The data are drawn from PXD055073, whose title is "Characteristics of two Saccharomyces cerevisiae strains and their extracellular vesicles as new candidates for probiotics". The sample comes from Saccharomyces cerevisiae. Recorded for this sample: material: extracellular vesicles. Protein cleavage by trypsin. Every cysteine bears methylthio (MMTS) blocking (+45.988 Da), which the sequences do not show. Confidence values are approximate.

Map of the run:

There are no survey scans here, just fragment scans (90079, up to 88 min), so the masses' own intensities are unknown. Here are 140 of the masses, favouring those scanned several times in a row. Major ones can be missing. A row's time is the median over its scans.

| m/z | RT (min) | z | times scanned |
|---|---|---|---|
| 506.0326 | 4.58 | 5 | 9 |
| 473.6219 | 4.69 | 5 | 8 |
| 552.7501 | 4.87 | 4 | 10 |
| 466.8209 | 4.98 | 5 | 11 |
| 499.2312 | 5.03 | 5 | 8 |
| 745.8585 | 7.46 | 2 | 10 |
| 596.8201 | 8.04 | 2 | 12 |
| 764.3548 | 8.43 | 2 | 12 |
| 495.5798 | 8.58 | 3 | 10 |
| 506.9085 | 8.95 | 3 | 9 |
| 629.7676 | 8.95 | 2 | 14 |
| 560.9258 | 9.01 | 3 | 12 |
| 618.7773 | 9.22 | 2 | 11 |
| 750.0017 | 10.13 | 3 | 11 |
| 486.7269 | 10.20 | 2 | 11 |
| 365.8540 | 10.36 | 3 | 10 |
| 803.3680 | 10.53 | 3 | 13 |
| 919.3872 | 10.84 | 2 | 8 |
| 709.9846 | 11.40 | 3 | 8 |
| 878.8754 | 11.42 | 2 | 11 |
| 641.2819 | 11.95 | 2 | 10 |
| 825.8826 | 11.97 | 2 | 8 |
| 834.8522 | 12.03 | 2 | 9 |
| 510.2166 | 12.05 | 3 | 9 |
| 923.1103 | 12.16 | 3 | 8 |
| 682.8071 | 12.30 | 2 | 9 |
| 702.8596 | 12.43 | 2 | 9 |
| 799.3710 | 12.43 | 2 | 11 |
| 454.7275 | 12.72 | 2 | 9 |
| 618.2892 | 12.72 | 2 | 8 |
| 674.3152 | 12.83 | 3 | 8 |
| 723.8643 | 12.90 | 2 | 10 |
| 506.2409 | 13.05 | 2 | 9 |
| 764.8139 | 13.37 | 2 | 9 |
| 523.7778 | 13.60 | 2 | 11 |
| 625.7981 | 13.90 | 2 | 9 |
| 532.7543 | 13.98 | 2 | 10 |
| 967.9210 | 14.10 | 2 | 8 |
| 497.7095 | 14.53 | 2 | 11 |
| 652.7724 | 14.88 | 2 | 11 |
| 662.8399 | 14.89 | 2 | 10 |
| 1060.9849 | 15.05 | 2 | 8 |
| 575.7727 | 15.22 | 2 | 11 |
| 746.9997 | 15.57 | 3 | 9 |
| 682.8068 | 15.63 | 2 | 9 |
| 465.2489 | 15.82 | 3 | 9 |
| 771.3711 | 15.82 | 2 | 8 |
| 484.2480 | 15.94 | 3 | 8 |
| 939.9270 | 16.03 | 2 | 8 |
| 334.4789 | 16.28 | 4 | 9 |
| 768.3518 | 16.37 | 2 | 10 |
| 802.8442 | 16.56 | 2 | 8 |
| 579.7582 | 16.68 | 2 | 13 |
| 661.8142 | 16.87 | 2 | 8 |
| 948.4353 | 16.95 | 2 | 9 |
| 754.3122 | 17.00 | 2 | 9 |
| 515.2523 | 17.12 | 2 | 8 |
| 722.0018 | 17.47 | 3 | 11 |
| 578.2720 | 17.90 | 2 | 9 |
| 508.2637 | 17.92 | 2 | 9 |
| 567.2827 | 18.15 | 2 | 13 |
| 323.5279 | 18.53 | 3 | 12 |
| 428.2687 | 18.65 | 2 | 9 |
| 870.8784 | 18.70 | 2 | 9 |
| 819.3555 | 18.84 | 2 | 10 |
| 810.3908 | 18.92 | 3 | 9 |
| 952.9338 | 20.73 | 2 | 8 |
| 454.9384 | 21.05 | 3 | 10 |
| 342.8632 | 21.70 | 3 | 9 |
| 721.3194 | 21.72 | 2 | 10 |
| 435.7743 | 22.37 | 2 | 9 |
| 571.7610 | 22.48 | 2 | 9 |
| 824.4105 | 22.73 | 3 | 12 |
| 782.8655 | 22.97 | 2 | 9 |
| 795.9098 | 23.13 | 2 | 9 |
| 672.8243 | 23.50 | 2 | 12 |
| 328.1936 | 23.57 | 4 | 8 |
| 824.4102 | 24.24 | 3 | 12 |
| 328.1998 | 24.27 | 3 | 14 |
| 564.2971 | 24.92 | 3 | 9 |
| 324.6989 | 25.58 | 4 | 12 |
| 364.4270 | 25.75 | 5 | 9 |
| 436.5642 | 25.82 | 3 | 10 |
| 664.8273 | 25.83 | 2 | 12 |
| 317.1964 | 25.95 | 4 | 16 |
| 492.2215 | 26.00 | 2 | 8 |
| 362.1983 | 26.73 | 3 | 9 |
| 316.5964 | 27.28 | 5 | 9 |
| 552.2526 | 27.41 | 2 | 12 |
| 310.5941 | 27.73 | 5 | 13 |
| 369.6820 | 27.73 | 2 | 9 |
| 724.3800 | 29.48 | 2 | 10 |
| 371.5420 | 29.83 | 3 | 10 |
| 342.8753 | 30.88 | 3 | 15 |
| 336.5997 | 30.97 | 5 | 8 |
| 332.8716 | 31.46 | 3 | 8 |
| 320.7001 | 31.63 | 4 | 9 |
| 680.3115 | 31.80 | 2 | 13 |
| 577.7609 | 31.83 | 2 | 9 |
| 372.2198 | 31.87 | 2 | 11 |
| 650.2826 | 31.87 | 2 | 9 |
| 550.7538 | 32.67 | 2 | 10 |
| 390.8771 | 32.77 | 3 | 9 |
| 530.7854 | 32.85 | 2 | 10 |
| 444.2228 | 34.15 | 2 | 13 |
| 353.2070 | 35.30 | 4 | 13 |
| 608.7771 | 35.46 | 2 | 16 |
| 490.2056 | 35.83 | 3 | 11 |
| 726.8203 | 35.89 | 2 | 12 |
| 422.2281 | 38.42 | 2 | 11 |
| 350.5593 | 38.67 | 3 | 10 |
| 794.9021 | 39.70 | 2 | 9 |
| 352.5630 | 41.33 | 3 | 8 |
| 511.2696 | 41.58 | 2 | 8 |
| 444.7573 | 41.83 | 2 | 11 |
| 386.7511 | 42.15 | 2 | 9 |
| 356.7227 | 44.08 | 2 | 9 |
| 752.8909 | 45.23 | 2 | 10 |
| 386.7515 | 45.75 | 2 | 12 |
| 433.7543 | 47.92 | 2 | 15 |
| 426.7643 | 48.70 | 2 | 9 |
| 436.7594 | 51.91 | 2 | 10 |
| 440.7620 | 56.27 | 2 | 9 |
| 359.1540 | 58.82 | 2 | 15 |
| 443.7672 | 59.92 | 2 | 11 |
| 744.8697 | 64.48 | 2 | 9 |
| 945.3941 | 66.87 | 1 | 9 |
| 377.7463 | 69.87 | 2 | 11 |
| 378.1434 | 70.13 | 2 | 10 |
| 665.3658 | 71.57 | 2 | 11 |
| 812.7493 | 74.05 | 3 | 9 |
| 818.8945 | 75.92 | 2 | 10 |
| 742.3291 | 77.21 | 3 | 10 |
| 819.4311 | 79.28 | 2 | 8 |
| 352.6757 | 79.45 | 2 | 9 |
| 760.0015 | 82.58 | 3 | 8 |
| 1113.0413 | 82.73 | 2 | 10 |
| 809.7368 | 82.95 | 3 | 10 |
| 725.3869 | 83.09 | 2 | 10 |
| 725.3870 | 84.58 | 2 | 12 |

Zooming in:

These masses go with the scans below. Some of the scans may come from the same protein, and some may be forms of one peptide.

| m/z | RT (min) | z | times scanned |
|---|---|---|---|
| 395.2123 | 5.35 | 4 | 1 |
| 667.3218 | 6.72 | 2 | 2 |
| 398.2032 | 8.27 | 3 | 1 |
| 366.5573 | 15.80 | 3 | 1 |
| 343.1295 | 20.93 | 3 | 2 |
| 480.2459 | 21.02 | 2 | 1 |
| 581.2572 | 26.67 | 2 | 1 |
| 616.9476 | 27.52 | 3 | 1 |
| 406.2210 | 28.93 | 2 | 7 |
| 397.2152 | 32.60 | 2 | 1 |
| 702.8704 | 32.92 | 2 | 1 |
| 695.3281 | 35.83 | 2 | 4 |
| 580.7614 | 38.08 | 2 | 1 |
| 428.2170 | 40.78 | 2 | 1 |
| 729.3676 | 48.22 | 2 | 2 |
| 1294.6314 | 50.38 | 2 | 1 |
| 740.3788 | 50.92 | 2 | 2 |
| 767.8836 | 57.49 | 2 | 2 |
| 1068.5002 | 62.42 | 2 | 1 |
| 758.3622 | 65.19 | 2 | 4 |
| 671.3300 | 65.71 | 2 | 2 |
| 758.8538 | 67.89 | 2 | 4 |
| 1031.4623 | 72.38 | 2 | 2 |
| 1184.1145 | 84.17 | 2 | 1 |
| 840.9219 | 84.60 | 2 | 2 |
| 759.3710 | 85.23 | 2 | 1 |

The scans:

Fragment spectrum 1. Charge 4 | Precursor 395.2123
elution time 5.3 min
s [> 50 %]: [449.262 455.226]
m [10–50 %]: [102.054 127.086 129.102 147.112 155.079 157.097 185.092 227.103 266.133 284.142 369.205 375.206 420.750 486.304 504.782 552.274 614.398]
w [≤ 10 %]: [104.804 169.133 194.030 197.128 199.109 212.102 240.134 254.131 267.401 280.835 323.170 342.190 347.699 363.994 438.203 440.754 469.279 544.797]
Peak identities: [(147.112, "y1+ +K"), (486.304, "y4+ +PNK"), (614.398, "y5+ +K"), (420.750, "y7++ +PE"), (280.835, "y7+++"), (449.262, "y8++ +G"), (375.206, "y10+++ +PE"), (185.092, "b2+ +SP"), (455.226, "b5+ +VGN"), (552.274, "b6+ +P"), (129.102, "y1-H2O+"), (469.279, "y4-NH3+"), (440.754, "y8-NH3++"), (504.782, "y9-H2O++"), (323.170, "b4-H2O+"), (438.203, "b5-NH3+"), (157.097, "a2+"), (169.133, "internal PV-CO"), (197.128, "internal PV"), (199.109, "internal PE-CO"), (212.102, "internal NP"), (227.103, "internal PE"), (102.054, "E immonium")]
Best candidate: SPVGNPEGPEKPNKK 0.99
Source protein: Fructose-bisphosphate aldolase (FBA1, P14540)

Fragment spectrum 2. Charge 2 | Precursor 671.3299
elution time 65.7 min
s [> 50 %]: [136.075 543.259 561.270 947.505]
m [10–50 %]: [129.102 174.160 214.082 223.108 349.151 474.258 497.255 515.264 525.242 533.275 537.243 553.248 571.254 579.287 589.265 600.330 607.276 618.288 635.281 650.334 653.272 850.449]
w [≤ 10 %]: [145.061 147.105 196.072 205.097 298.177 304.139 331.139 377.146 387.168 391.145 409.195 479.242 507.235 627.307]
Peak identities: [(409.195, "y3+ +CLK"), (537.243, "y4+ +Q"), (650.334, "y5+ +L"), (850.449, "y7+ +SL"), (947.505, "y8+ +P"), (474.258, "y8++"), (145.061, "b2+ +GS"), (129.102, "y1-H2O+"), (214.082, "b3-H2O+"), (377.146, "b4-H2O+"), (298.177, "internal PSL"), (391.145, "internal LQC"), (136.075, "Y immonium")]
Best candidate: GSSYPSLLQCLK 0.99
Source protein: Trypsin (P00761, Sus scrofa), a common contaminant

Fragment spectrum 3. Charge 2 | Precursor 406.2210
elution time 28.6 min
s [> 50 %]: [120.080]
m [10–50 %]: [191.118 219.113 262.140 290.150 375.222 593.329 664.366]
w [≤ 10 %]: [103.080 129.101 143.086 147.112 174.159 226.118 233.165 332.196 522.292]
Peak identities: [(147.112, "y1+ +K"), (262.140, "y2+ +D"), (375.222, "y3+ +I"), (522.292, "y4+ +F"), (593.329, "y5+ +A"), (664.366, "y6+ +A"), (219.113, "b2+ +FA"), (290.150, "b3+ +A"), (129.101, "y1-H2O+"), (191.118, "a2+"), (332.196, "internal AFI"), (120.080, "F immonium")]
Best candidate: FAAFIDK 0.99

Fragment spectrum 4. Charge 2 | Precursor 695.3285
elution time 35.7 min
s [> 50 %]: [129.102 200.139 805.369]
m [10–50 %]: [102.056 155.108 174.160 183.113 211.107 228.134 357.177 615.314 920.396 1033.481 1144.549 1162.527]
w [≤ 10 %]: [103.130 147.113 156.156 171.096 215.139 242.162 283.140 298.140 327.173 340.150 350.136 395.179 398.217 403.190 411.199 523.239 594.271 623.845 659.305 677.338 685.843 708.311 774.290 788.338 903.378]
Peak identities: [(147.113, "y1+ +K"), (395.179, "y3+ +CV"), (523.239, "y4+ +Q"), (594.271, "y5+ +A"), (708.311, "y6+ +N"), (805.369, "y7+ +P"), (403.190, "y7++"), (920.396, "y8+ +D"), (1033.481, "y9+ +I"), (1162.527, "y10+ +E"), (228.134, "b2+ +NL"), (357.177, "b3+ +E"), (129.102, "y1-H2O+"), (788.338, "y7-NH3+"), (903.378, "y8-NH3+"), (211.107, "b2-NH3+"), (340.150, "b3-NH3+"), (200.139, "a2+"), (283.140, "internal PNA"), (411.199, "internal PNAQ"), (102.056, "E immonium")]
Best candidate: NLEIDPNAQCVK 0.99

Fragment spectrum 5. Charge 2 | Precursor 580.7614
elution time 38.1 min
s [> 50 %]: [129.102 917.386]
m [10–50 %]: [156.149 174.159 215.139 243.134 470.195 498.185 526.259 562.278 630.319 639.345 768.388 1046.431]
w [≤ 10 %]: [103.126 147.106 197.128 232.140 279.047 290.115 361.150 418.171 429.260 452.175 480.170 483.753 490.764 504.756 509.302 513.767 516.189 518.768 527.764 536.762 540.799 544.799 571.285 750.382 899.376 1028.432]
Peak identities: [(526.259, "y4+"), (639.345, "y5+ +I"), (768.388, "y6+ +E"), (917.386, "y7+ +C"), (1046.431, "y8+ +E"), (243.134, "b2+ +LE"), (750.382, "y6-H2O+"), (899.376, "y7-H2O+"), (215.139, "a2+"), (279.047, "internal EC")]
Best candidate: LECEISTYR via the M+1 peak 0.99

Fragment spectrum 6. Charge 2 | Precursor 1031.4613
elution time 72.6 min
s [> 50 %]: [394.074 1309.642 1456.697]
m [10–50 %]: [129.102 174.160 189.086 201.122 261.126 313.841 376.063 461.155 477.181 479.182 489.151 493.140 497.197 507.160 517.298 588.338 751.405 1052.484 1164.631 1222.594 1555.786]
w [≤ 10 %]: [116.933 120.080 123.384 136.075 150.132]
Peak identities: [(517.298, "y5+"), (588.338, "y6+ +A"), (751.405, "y7+ +Y"), (1052.484, "y10+ +DAD"), (1222.594, "y12+ +GL"), (1309.642, "y13+ +S"), (1456.697, "y14+ +F"), (1555.786, "y15+ +V"), (394.074, "b3+ +ECD"), (507.160, "b4+ +I"), (129.102, "y1-H2O+"), (376.063, "b3-H2O+"), (489.151, "b4-H2O+"), (120.080, "F immonium"), (136.075, "Y immonium")]
Best candidate: ECDIVFSGLDADYAGAIEK 0.99
Source protein: Aspartate-semialdehyde dehydrogenase (HOM2, P13663)

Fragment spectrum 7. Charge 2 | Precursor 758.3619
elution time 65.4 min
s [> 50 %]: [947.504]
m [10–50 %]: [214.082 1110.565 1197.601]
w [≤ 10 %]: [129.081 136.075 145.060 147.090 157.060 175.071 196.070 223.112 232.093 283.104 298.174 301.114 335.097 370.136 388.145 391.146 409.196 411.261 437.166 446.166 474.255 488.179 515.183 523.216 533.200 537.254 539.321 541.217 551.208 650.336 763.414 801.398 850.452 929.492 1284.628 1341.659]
Compared with scan 2, the neutral mass is about 174.06 Da heavier. The peaks in common include that scan's y3+, y4+, y5+, y7+, y8+ and y8++.
Peak identities: [(409.196, "y3+ +CLK"), (537.254, "y4+ +Q"), (650.336, "y5+ +L"), (763.414, "y6+ +L"), (850.452, "y7+ +S"), (947.504, "y8+ +P"), (474.255, "y8++"), (1110.565, "y9+ +Y"), (1197.601, "y10+ +S"), (1284.628, "y11+ +S"), (1341.659, "y12+ +G"), (175.071, "b2+ +SS"), (232.093, "b3+ +G"), (929.492, "y8-H2O+"), (157.060, "b2-H2O+"), (214.082, "b3-H2O+"), (301.114, "b4-H2O+"), (388.145, "b5-H2O+"), (551.208, "b6-H2O+"), (145.060, "internal SG"), (298.174, "internal PSL"), (391.146, "internal LQC"), (411.261, "internal PSLL"), (539.321, "internal PSLLQ"), (136.075, "Y immonium")]
Best candidate: SSGSSYPSLLQCLK 0.99
Source protein: Trypsin (P00761, Sus scrofa), a common contaminant

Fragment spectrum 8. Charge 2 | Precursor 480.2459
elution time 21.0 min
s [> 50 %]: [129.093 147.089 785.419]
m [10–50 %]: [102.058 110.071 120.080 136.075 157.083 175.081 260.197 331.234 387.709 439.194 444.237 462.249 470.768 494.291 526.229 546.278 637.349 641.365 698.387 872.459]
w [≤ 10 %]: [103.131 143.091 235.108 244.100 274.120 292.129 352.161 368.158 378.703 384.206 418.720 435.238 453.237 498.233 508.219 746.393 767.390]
Peak identities: [(260.197, "y2+ +IK"), (331.234, "y3+ +A"), (641.365, "y5+ +FY"), (698.387, "y6+ +G"), (785.419, "y7+ +S"), (872.459, "y8+ +S"), (384.206, "y7-H2O++"), (274.120, "internal SGF-H2O"), (292.129, "internal SGF"), (368.158, "internal GFY"), (439.194, "internal GFYA"), (120.080, "F immonium"), (136.075, "Y immonium")]
Best candidate: SSSGFYAIK 0.99
Source protein: Cell wall protein CWP1 (CWP1, P28319)

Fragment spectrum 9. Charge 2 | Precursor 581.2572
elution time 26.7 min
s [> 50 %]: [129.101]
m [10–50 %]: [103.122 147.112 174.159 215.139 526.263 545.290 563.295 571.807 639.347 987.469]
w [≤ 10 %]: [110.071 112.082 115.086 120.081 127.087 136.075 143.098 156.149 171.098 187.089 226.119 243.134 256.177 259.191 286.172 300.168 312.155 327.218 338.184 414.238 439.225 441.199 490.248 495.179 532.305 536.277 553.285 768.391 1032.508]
Peak identities: [(338.184, "y2+ +YR"), (526.263, "y4+ +ST"), (639.347, "y5+ +I"), (768.391, "y6+ +E"), (243.134, "b2+ +LE"), (215.139, "a2+"), (136.075, "Y immonium")]
Best candidate: LECEISTYR via the M+2 peak 0.90

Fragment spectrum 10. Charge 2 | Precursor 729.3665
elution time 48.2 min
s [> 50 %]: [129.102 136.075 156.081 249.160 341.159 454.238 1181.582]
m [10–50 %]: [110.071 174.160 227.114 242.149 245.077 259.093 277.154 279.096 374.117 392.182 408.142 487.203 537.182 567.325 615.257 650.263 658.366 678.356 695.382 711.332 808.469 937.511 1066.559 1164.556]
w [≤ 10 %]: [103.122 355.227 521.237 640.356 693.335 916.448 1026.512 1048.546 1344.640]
Peak identities: [(227.114, "y2+ +AH"), (341.159, "y3+ +N"), (454.238, "y4+ +L"), (567.325, "y5+ +I"), (695.382, "y6+ +Q"), (808.469, "y7+ +I"), (937.511, "y8+ +E"), (1066.559, "y9+ +E"), (1181.582, "y10+ +D"), (1344.640, "y11+ +Y"), (277.154, "b2+ +LY"), (392.182, "b3+ +D"), (650.263, "b5+ +EE"), (678.356, "y6-NH3+"), (1048.546, "y9-H2O+"), (1164.556, "y10-NH3+"), (249.160, "a2+"), (242.149, "internal IQ"), (245.077, "internal DE"), (259.093, "internal EE"), (279.096, "internal YD"), (374.117, "internal DEE"), (408.142, "internal YDE"), (487.203, "internal DEEI"), (537.182, "internal YDEE"), (110.071, "H immonium"), (136.075, "Y immonium")]
Best candidate: LYDEEIQILNAH 0.99

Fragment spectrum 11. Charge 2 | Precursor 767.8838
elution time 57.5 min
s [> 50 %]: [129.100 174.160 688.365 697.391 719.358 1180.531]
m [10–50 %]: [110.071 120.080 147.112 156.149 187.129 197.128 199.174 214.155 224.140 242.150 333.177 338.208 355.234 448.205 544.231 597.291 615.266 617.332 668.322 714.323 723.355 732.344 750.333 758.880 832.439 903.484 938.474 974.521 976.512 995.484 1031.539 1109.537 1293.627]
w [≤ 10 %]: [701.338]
Peak identities: [(147.112, "y1+ +K"), (333.177, "y3+ +AD"), (448.205, "y4+ +D"), (719.358, "y7+ +GTI"), (832.439, "y8+ +I"), (903.484, "y9+ +A"), (974.521, "y10+ +A"), (1031.539, "y11+ +G"), (1180.531, "y12+ +C"), (1293.627, "y13+ +L"), (242.150, "b2+ +QL"), (355.234, "b3+ +L"), (701.338, "y7-H2O+"), (224.140, "b2-H2O+"), (338.208, "b3-NH3+"), (544.231, "b5-NH3+"), (615.266, "b6-NH3+"), (214.155, "a2+"), (758.880, "prec-H2O++")]
Best candidate: QLLCGAAIGTIDADK 0.99
Source protein: Inosine-5'-monophosphate dehydrogenase 3 (IMD3, P50095)

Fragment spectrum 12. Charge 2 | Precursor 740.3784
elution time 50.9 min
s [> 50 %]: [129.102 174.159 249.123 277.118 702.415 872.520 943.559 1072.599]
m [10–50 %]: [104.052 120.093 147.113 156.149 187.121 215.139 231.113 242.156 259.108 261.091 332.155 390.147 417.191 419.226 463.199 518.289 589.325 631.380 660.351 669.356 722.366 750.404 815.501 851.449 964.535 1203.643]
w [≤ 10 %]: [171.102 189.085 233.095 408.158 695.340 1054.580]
Peak identities: [(147.113, "y1+ +K"), (419.226, "y4+ +SNA"), (518.289, "y5+ +V"), (631.380, "y6+ +I"), (702.415, "y7+ +A"), (815.501, "y8+ +I"), (872.520, "y9+ +G"), (943.559, "y10+ +A"), (1072.599, "y11+ +E"), (1203.643, "y12+ +M"), (277.118, "b2+ +EF"), (408.158, "b3+ +M"), (129.102, "y1-H2O+"), (1054.580, "y11-H2O+"), (259.108, "b2-H2O+"), (390.147, "b3-H2O+"), (249.123, "a2+"), (233.095, "internal ME-CO"), (261.091, "internal ME"), (104.052, "M immonium")]
Best candidate: EFMEAGIAIVSNAK 0.99
Source protein: Aspartate-semialdehyde dehydrogenase (HOM2, P13663)

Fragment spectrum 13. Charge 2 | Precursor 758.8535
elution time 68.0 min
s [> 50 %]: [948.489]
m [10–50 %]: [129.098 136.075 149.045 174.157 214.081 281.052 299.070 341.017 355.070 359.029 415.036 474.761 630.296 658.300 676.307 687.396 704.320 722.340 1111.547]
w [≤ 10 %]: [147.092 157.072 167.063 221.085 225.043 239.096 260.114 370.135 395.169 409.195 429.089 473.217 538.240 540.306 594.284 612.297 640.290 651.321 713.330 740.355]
Compared with scan 7, the neutral mass is about 0.98 Da heavier. Recurring here: that scan's y3+. Moved by the same mass: that scan's y4+ to 538.240, y5+ to 651.321, y8+ to 948.489, y9+ to 1111.547.
Peak identities: [(409.195, "y3+ +CLK"), (538.240, "y4+ +Q[+0.9840]"), (651.321, "y5+ +L"), (948.489, "y8+ +PSL"), (1111.547, "y9+ +Y"), (214.081, "b3-H2O+"), (540.306, "internal PSLLQ[+0.9840]"), (136.075, "Y immonium")]
Best candidate: SSGSSYPSLLQ[+0.9840]CLK 0.90
Source protein: Trypsin (P00761, Sus scrofa), a common contaminant

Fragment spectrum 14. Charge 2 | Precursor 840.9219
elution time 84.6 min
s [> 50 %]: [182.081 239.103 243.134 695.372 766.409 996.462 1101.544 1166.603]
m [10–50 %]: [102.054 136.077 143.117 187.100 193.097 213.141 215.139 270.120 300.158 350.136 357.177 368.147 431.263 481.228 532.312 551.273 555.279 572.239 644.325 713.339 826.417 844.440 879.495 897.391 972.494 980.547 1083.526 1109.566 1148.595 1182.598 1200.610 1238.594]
Peak identities: [(182.081, "y1+ +Y"), (239.103, "y2+ +G"), (368.147, "y3+ +E"), (481.228, "y4+ +L"), (644.325, "b6+"), (844.440, "b8+ +SL"), (972.494, "b9+ +Q"), (1101.544, "b10+ +E"), (1200.610, "b11+ +V"), (350.136, "y3-H2O+"), (713.339, "b7-H2O+"), (1083.526, "b10-H2O+"), (1182.598, "b11-H2O+"), (300.158, "internal LEG"), (357.177, "internal ELN"), (102.054, "E immonium"), (136.077, "Y immonium")]
Best candidate: LSSELNSLQEVLEGY 0.99

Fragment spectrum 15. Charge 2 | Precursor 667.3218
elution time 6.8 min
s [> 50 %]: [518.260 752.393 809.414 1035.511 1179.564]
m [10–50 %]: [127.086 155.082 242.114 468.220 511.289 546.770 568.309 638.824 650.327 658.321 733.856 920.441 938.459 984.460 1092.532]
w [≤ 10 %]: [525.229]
Peak identities: [(650.327, "y5+"), (1092.532, "y9+"), (546.770, "y9++"), (1179.564, "y10+ +S"), (155.082, "b2+ +GP"), (242.114, "b3+ +S"), (127.086, "a2+"), (658.321, "prec-H2O++")]
Best candidate: GPSVEDVEQAFR 0.90
Source protein: Midasin (MDN1, Q12019)

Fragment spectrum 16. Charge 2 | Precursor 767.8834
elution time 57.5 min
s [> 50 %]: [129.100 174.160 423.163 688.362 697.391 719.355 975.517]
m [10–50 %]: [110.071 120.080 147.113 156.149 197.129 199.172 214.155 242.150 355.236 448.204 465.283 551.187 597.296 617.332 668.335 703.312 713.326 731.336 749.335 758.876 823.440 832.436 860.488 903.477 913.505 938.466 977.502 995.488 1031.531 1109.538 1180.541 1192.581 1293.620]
The same precursor as scan 11 and at about the same time. The peaks in common include scan 11's y1+, y4+, y7+, y8+, y9+, y11+, y12+ and y13+.
Peak identities: [(147.113, "y1+ +K"), (448.204, "y4+ +DAD"), (719.355, "y7+ +GTI"), (832.436, "y8+ +I"), (903.477, "y9+ +A"), (1031.531, "y11+ +GA"), (1180.541, "y12+ +C"), (1293.620, "y13+ +L"), (242.150, "b2+ +QL"), (355.236, "b3+ +L"), (214.155, "a2+"), (758.876, "prec-H2O++")]
Best candidate: QLLCGAAIGTIDADK 0.99
Source protein: Inosine-5'-monophosphate dehydrogenase 3 (IMD3, P50095)

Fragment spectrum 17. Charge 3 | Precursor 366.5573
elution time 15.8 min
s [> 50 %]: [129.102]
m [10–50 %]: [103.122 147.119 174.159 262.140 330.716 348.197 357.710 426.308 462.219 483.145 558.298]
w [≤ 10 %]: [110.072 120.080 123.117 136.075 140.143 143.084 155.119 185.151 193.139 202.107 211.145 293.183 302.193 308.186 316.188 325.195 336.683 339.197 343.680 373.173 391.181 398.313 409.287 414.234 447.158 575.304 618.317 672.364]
Peak identities: [(262.140, "y2+ +DK"), (391.181, "y3+ +E"), (462.219, "y4+ +A"), (575.304, "y5+ +L"), (672.364, "y6+ +P"), (336.683, "y6++"), (426.308, "b4+"), (129.102, "y1-H2O+"), (373.173, "y3-H2O+"), (398.313, "a4+")]
Best candidate: KILAPLAEDK 0.99
Source protein: Aspartate-semialdehyde dehydrogenase (HOM2, P13663)

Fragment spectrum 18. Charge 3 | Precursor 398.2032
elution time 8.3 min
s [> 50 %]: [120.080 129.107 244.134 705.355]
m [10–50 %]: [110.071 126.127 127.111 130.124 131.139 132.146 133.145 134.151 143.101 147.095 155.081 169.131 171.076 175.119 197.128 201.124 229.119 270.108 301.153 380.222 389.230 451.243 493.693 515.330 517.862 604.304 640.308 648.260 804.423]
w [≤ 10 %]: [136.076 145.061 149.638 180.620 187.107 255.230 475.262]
Peak identities: [(175.119, "y1+ +R"), (180.620, "y3++ +GK"), (475.262, "y4+ +D"), (604.304, "y5+ +E"), (705.355, "y6+ +T"), (804.423, "y7+ +V"), (451.243, "y8++ +P"), (145.061, "b2+ +SG"), (301.153, "internal DGK"), (120.080, "F immonium")]
Best candidate: SGFPVTEDGKR 0.99
Source protein: Inosine-5'-monophosphate dehydrogenase 3 (IMD3, P50095)

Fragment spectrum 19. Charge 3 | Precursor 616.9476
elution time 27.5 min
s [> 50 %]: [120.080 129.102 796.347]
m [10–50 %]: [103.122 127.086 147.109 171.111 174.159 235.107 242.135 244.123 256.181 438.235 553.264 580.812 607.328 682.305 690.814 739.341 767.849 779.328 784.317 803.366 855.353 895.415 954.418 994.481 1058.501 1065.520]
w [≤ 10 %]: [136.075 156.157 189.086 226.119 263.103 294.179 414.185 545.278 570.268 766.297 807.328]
Peak identities: [(294.179, "y2+ +FK"), (438.235, "y4+ +GS"), (553.264, "y5+ +D"), (682.305, "y6+ +E"), (796.347, "y7+ +N"), (895.415, "y8+ +V"), (994.481, "y9+ +V"), (1065.520, "y10+ +A"), (263.103, "b2+ +FD"), (784.317, "b6+"), (855.353, "b7+ +A"), (954.418, "b8+ +V"), (129.102, "y1-H2O+"), (779.328, "y7-NH3+"), (766.297, "b6-H2O+"), (235.107, "a2+"), (171.111, "internal AV"), (120.080, "F immonium"), (136.075, "Y immonium")]
Best candidate: FDDDKYAVVNEDGSFK 0.99
Source protein: Cell wall protein CWP1 (CWP1, P28319)

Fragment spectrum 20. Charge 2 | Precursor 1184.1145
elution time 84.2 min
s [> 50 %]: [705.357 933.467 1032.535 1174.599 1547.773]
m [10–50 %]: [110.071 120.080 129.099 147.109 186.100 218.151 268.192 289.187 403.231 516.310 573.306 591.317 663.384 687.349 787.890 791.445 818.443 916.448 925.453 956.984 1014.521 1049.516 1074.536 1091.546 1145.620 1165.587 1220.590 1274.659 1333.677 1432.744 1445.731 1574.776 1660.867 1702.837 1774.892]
Peak identities: [(218.151, "y2+ +AK"), (289.187, "y3+ +A"), (403.231, "y4+ +N"), (516.310, "y5+ +I"), (663.384, "y6+ +F"), (791.445, "y7+ +Q"), (1091.546, "y10+ +GNE"), (1220.590, "y11+ +E"), (1432.744, "y13+ +VL"), (1547.773, "y14+ +D"), (1660.867, "y15+ +I"), (1774.892, "y16+ +N"), (1049.516, "y19++ +GEH"), (1333.677, "b12+"), (1074.536, "y10-NH3+"), (110.071, "H immonium"), (120.080, "F immonium")]
Best candidate: RLGEHNIDVLEGNEQFINAAK 0.90
Source protein: Trypsin (P00761, Sus scrofa), a common contaminant

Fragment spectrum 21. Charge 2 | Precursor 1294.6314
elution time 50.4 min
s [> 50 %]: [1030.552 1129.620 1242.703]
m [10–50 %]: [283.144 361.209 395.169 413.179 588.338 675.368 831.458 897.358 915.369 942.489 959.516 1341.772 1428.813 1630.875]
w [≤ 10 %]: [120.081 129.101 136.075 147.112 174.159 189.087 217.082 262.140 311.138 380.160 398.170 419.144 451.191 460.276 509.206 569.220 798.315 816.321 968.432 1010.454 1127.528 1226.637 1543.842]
Peak identities: [(147.112, "y1+ +K"), (262.140, "y2+ +D"), (361.209, "y3+ +V"), (460.276, "y4+ +V"), (588.338, "y6+ +GA"), (675.368, "y7+ +S"), (831.458, "y9+ +GV"), (959.516, "y10+ +Q"), (1030.552, "y11+ +A"), (1129.620, "y12+ +V"), (1242.703, "y13+ +L"), (1341.772, "y14+ +V"), (1428.813, "y15+ +S"), (1543.842, "y16+ +D"), (1630.875, "y17+ +S"), (189.087, "b2+ +ST"), (129.101, "y1-H2O+"), (942.489, "y10-NH3+"), (217.082, "internal SE"), (283.144, "internal YF-CO"), (311.138, "internal YF"), (380.160, "internal YFS-H2O"), (398.170, "internal YFS"), (419.144, "internal SESD"), (120.081, "F immonium"), (136.075, "Y immonium")]
Best candidate: STSRYFSESDSVLVAQGVSGAVVDK 0.90
Source protein: Inosine-5'-monophosphate dehydrogenase 3 (IMD3, P50095) (or a close relative)

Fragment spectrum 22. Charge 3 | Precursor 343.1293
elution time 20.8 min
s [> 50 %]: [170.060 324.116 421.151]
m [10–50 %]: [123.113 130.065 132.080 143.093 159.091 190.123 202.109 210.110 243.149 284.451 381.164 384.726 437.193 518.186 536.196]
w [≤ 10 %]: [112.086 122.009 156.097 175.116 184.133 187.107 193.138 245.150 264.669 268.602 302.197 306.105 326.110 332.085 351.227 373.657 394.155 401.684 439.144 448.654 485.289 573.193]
Peak identities: [(324.116, "y2+ +CR"), (439.144, "y3+ +D"), (536.196, "y4+ +P"), (268.602, "y4++"), (421.151, "y6++ +CR"), (306.105, "y2-H2O+"), (518.186, "y4-H2O+"), (112.086, "R-NH3 immonium"), (159.091, "W immonium")]
Best candidate: WCRPDCR 0.99

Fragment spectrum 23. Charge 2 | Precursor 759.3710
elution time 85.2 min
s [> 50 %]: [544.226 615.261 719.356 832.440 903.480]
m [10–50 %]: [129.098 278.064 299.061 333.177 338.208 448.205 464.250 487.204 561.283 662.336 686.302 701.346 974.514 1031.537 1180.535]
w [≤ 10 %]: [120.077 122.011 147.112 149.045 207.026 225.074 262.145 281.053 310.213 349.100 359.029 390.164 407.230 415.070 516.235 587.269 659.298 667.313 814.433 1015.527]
Relative to scan 16, this peptide measures about 17.02 Da lighter. Recurring here: that scan's y1+, y4+, y7+, y8+, y9+, y11+ and y12+. Moved by the same mass: that scan's b3+ to 338.208.
Peak identities: [(147.112, "y1+ +K"), (333.177, "y3+ +AD"), (448.205, "y4+ +D"), (561.283, "y5+ +I"), (662.336, "y6+ +T"), (719.356, "y7+ +G"), (832.440, "y8+ +I"), (903.480, "y9+ +A"), (974.514, "y10+ +A"), (1031.537, "y11+ +G"), (1180.535, "y12+ +C"), (338.208, "b3+ +[-17.0265]-QLL"), (487.204, "b4+ +C"), (544.226, "b5+ +G"), (615.261, "b6+ +A"), (686.302, "b7+ +A"), (701.346, "y7-H2O+"), (814.433, "y8-H2O+"), (310.213, "a3+"), (516.235, "a5+"), (587.269, "a6+"), (207.026, "internal CG"), (278.064, "internal CGA"), (349.100, "internal CGAA")]
Best candidate: [-17.0265]-QLLCGAAIGTIDADK 0.99
Source protein: Inosine-5'-monophosphate dehydrogenase 3 (IMD3, P50095)

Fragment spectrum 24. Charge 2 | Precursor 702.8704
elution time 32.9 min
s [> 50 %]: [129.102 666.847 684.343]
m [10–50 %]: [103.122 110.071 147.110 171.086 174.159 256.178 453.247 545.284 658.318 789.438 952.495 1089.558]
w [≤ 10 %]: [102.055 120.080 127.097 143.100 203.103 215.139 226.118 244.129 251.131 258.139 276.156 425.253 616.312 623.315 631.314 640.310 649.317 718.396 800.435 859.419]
Peak identities: [(276.156, "y2+ +EK"), (718.396, "y6+"), (789.438, "y7+ +A"), (952.495, "y8+ +Y"), (1089.558, "y9+ +H"), (545.284, "y9++"), (203.103, "b2+ +TT"), (453.247, "b4+ +LH"), (616.312, "b5+ +Y"), (800.435, "b7+ +AL"), (129.102, "y1-H2O+"), (425.253, "a4+"), (102.055, "E immonium"), (110.071, "H immonium")]
Best candidate: TTLHYALSELEK 0.99
Source protein: Hypoxanthine-guanine phosphoribosyltransferase (HPT1, Q04178)

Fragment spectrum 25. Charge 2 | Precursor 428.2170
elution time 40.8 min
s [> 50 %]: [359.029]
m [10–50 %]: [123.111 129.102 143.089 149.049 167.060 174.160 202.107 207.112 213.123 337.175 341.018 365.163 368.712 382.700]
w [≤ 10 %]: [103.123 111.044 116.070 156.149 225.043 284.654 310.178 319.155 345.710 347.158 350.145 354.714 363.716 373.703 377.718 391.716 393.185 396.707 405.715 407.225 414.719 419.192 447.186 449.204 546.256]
Peak identities: [(116.070, "y1+ +P"), (213.123, "y2+ +P"), (310.178, "y3+ +P"), (407.225, "y4+ +P"), (449.204, "b4+"), (546.256, "b5+ +P"), (207.112, "a2+")]
Best candidate: SFDVPPPP 0.65; alternatively something else 0.35
Source protein: Phosphoglycerate mutase 1 (GPM1, P00950), if the peptide is right

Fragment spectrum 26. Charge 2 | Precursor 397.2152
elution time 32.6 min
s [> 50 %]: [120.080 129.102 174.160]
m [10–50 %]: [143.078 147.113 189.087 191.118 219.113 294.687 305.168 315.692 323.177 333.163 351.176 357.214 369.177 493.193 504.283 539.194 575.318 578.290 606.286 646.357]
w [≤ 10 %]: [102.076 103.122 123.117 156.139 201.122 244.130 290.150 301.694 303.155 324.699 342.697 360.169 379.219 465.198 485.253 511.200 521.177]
Relative to scan 3, this peptide measures about 18.01 Da lighter. Recurring here: that scan's b2+, b3+ and y1+. Shifted by that mass: that scan's y2+ to 244.130, y3+ to 357.214, y4+ to 504.283, y5+ to 575.318, y6+ to 646.357.
Peak identities: [(147.113, "y1+ +K"), (244.130, "y2+ +D[-18.0106]"), (357.214, "y3+ +I"), (504.283, "y4+ +F"), (575.318, "y5+ +A"), (646.357, "y6+ +A"), (219.113, "b2+ +FA"), (290.150, "b3+ +A"), (129.102, "y1-H2O+"), (191.118, "a2+"), (120.080, "F immonium")]
Best candidate: FAAFID[-18.0106]K 0.90

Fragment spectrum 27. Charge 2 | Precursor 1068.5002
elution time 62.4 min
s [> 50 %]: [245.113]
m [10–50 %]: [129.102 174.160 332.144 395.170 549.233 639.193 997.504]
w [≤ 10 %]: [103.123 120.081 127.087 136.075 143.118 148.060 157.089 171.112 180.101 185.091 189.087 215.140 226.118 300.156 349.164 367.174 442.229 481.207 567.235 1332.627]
Peak identities: [(148.060, "y1+ +E"), (245.113, "y2+ +P"), (332.144, "y3+ +S"), (171.112, "b2+ +GI"), (300.156, "b3+ +E"), (442.229, "b5+ +AA"), (143.118, "a2+"), (185.091, "internal SP"), (215.140, "internal TL"), (136.075, "Y immonium")]
Best candidate: GIEAAGGSADIYQVEETLSPE 0.90
Source protein: Protoplast secreted protein 2 (PST2, Q12335)

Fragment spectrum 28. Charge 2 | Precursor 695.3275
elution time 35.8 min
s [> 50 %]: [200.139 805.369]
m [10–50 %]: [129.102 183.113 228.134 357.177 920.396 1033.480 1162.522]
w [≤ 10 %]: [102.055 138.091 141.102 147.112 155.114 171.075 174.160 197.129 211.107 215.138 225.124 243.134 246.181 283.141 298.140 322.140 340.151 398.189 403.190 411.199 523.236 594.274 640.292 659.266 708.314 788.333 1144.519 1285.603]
Same precursor as scan 4 and at about the same time. The peaks in common include scan 4's y4+, y5+, y6+, y7+, y7++, y8+, y9+ and y10+.
Peak identities: [(147.112, "y1+ +K"), (246.181, "y2+ +V"), (523.236, "y4+ +QC"), (594.274, "y5+ +A"), (708.314, "y6+ +N"), (805.369, "y7+ +P"), (403.190, "y7++"), (920.396, "y8+ +D"), (1033.480, "y9+ +I"), (1162.522, "y10+ +E"), (228.134, "b2+ +NL"), (357.177, "b3+ +E"), (129.102, "y1-H2O+"), (1144.519, "y10-H2O+"), (211.107, "b2-NH3+"), (340.151, "b3-NH3+"), (200.139, "a2+"), (215.138, "internal LE-CO"), (225.124, "internal LE-H2O"), (243.134, "internal LE"), (283.141, "internal PNA"), (411.199, "internal PNAQ"), (659.266, "internal PNAQCV"), (102.055, "E immonium")]
Best candidate: NLEIDPNAQCVK 0.99

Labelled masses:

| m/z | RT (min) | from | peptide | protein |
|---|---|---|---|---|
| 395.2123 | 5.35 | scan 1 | SPVGNPEGPEKPNKK | FBA1 |
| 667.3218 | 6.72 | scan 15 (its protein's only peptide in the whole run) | GPSVEDVEQAFR | MDN1 (rests on one peptide) |
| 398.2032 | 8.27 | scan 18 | SGFPVTEDGKR | IMD3 |
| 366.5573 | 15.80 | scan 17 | KILAPLAEDK | HOM2 |
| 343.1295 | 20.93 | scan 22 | WCRPDCR | - |
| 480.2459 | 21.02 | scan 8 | SSSGFYAIK | CWP1 |
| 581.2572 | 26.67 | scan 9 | LECEISTYR via the M+2 peak | - |
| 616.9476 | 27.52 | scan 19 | FDDDKYAVVNEDGSFK | CWP1 |
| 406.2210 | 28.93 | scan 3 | FAAFIDK | - |
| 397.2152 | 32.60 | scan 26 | FAAFID[-18.0106]K | - |
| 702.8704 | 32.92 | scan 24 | TTLHYALSELEK | HPT1 |
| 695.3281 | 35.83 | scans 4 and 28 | NLEIDPNAQCVK | - |
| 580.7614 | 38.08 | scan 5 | LECEISTYR via the M+1 peak | - |
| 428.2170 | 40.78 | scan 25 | SFDVPPPP (uncertain) | GPM1, if the peptide is right |
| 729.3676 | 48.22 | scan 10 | LYDEEIQILNAH | - |
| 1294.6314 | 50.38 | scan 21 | STSRYFSESDSVLVAQGVSGAVVDK | IMD3 (or a close relative) |
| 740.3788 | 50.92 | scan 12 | EFMEAGIAIVSNAK | HOM2 |
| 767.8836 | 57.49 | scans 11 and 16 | QLLCGAAIGTIDADK | IMD3 |
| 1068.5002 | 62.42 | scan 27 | GIEAAGGSADIYQVEETLSPE | PST2 |
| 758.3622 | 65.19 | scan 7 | SSGSSYPSLLQCLK | Trypsin (P00761) of Sus scrofa, a contaminant |
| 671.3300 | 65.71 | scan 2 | GSSYPSLLQCLK | Trypsin (P00761) of Sus scrofa, a contaminant |
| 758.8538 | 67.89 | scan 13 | SSGSSYPSLLQ[+0.9840]CLK | Trypsin (P00761) of Sus scrofa, a contaminant |
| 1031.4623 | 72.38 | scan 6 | ECDIVFSGLDADYAGAIEK | HOM2 |
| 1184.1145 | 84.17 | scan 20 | RLGEHNIDVLEGNEQFINAAK | Trypsin (P00761) of Sus scrofa, a contaminant |
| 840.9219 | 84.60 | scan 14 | LSSELNSLQEVLEGY | - |
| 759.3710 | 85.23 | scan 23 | [-17.0265]-QLLCGAAIGTIDADK | IMD3 |

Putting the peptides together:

- Scans 2, 7, 13 and 20: 3 peptides of Trypsin (P00761, Sus scrofa), a common contaminant. These scans cover residues 57-77 and 134-147 of its 231 residues.
- Scans 6, 12 and 17: 3 peptides of Aspartate-semialdehyde dehydrogenase (HOM2, P13663). These scans cover residues 77-109 and 221-230 of its 365 residues.
- Scans 8 and 19: 2 peptides of Cell wall protein CWP1 (CWP1, P28319). These scans cover residues 69-84 and 106-114 of its 239 residues.
- Scans 11, 16, 18, 21 and 23: 3 peptides of Inosine-5'-monophosphate dehydrogenase 3 (IMD3, P50095). These scans cover residues 147-157, 247-261 and 434-458 of its 523 residues. 1 of the peptides could also come from a close relative.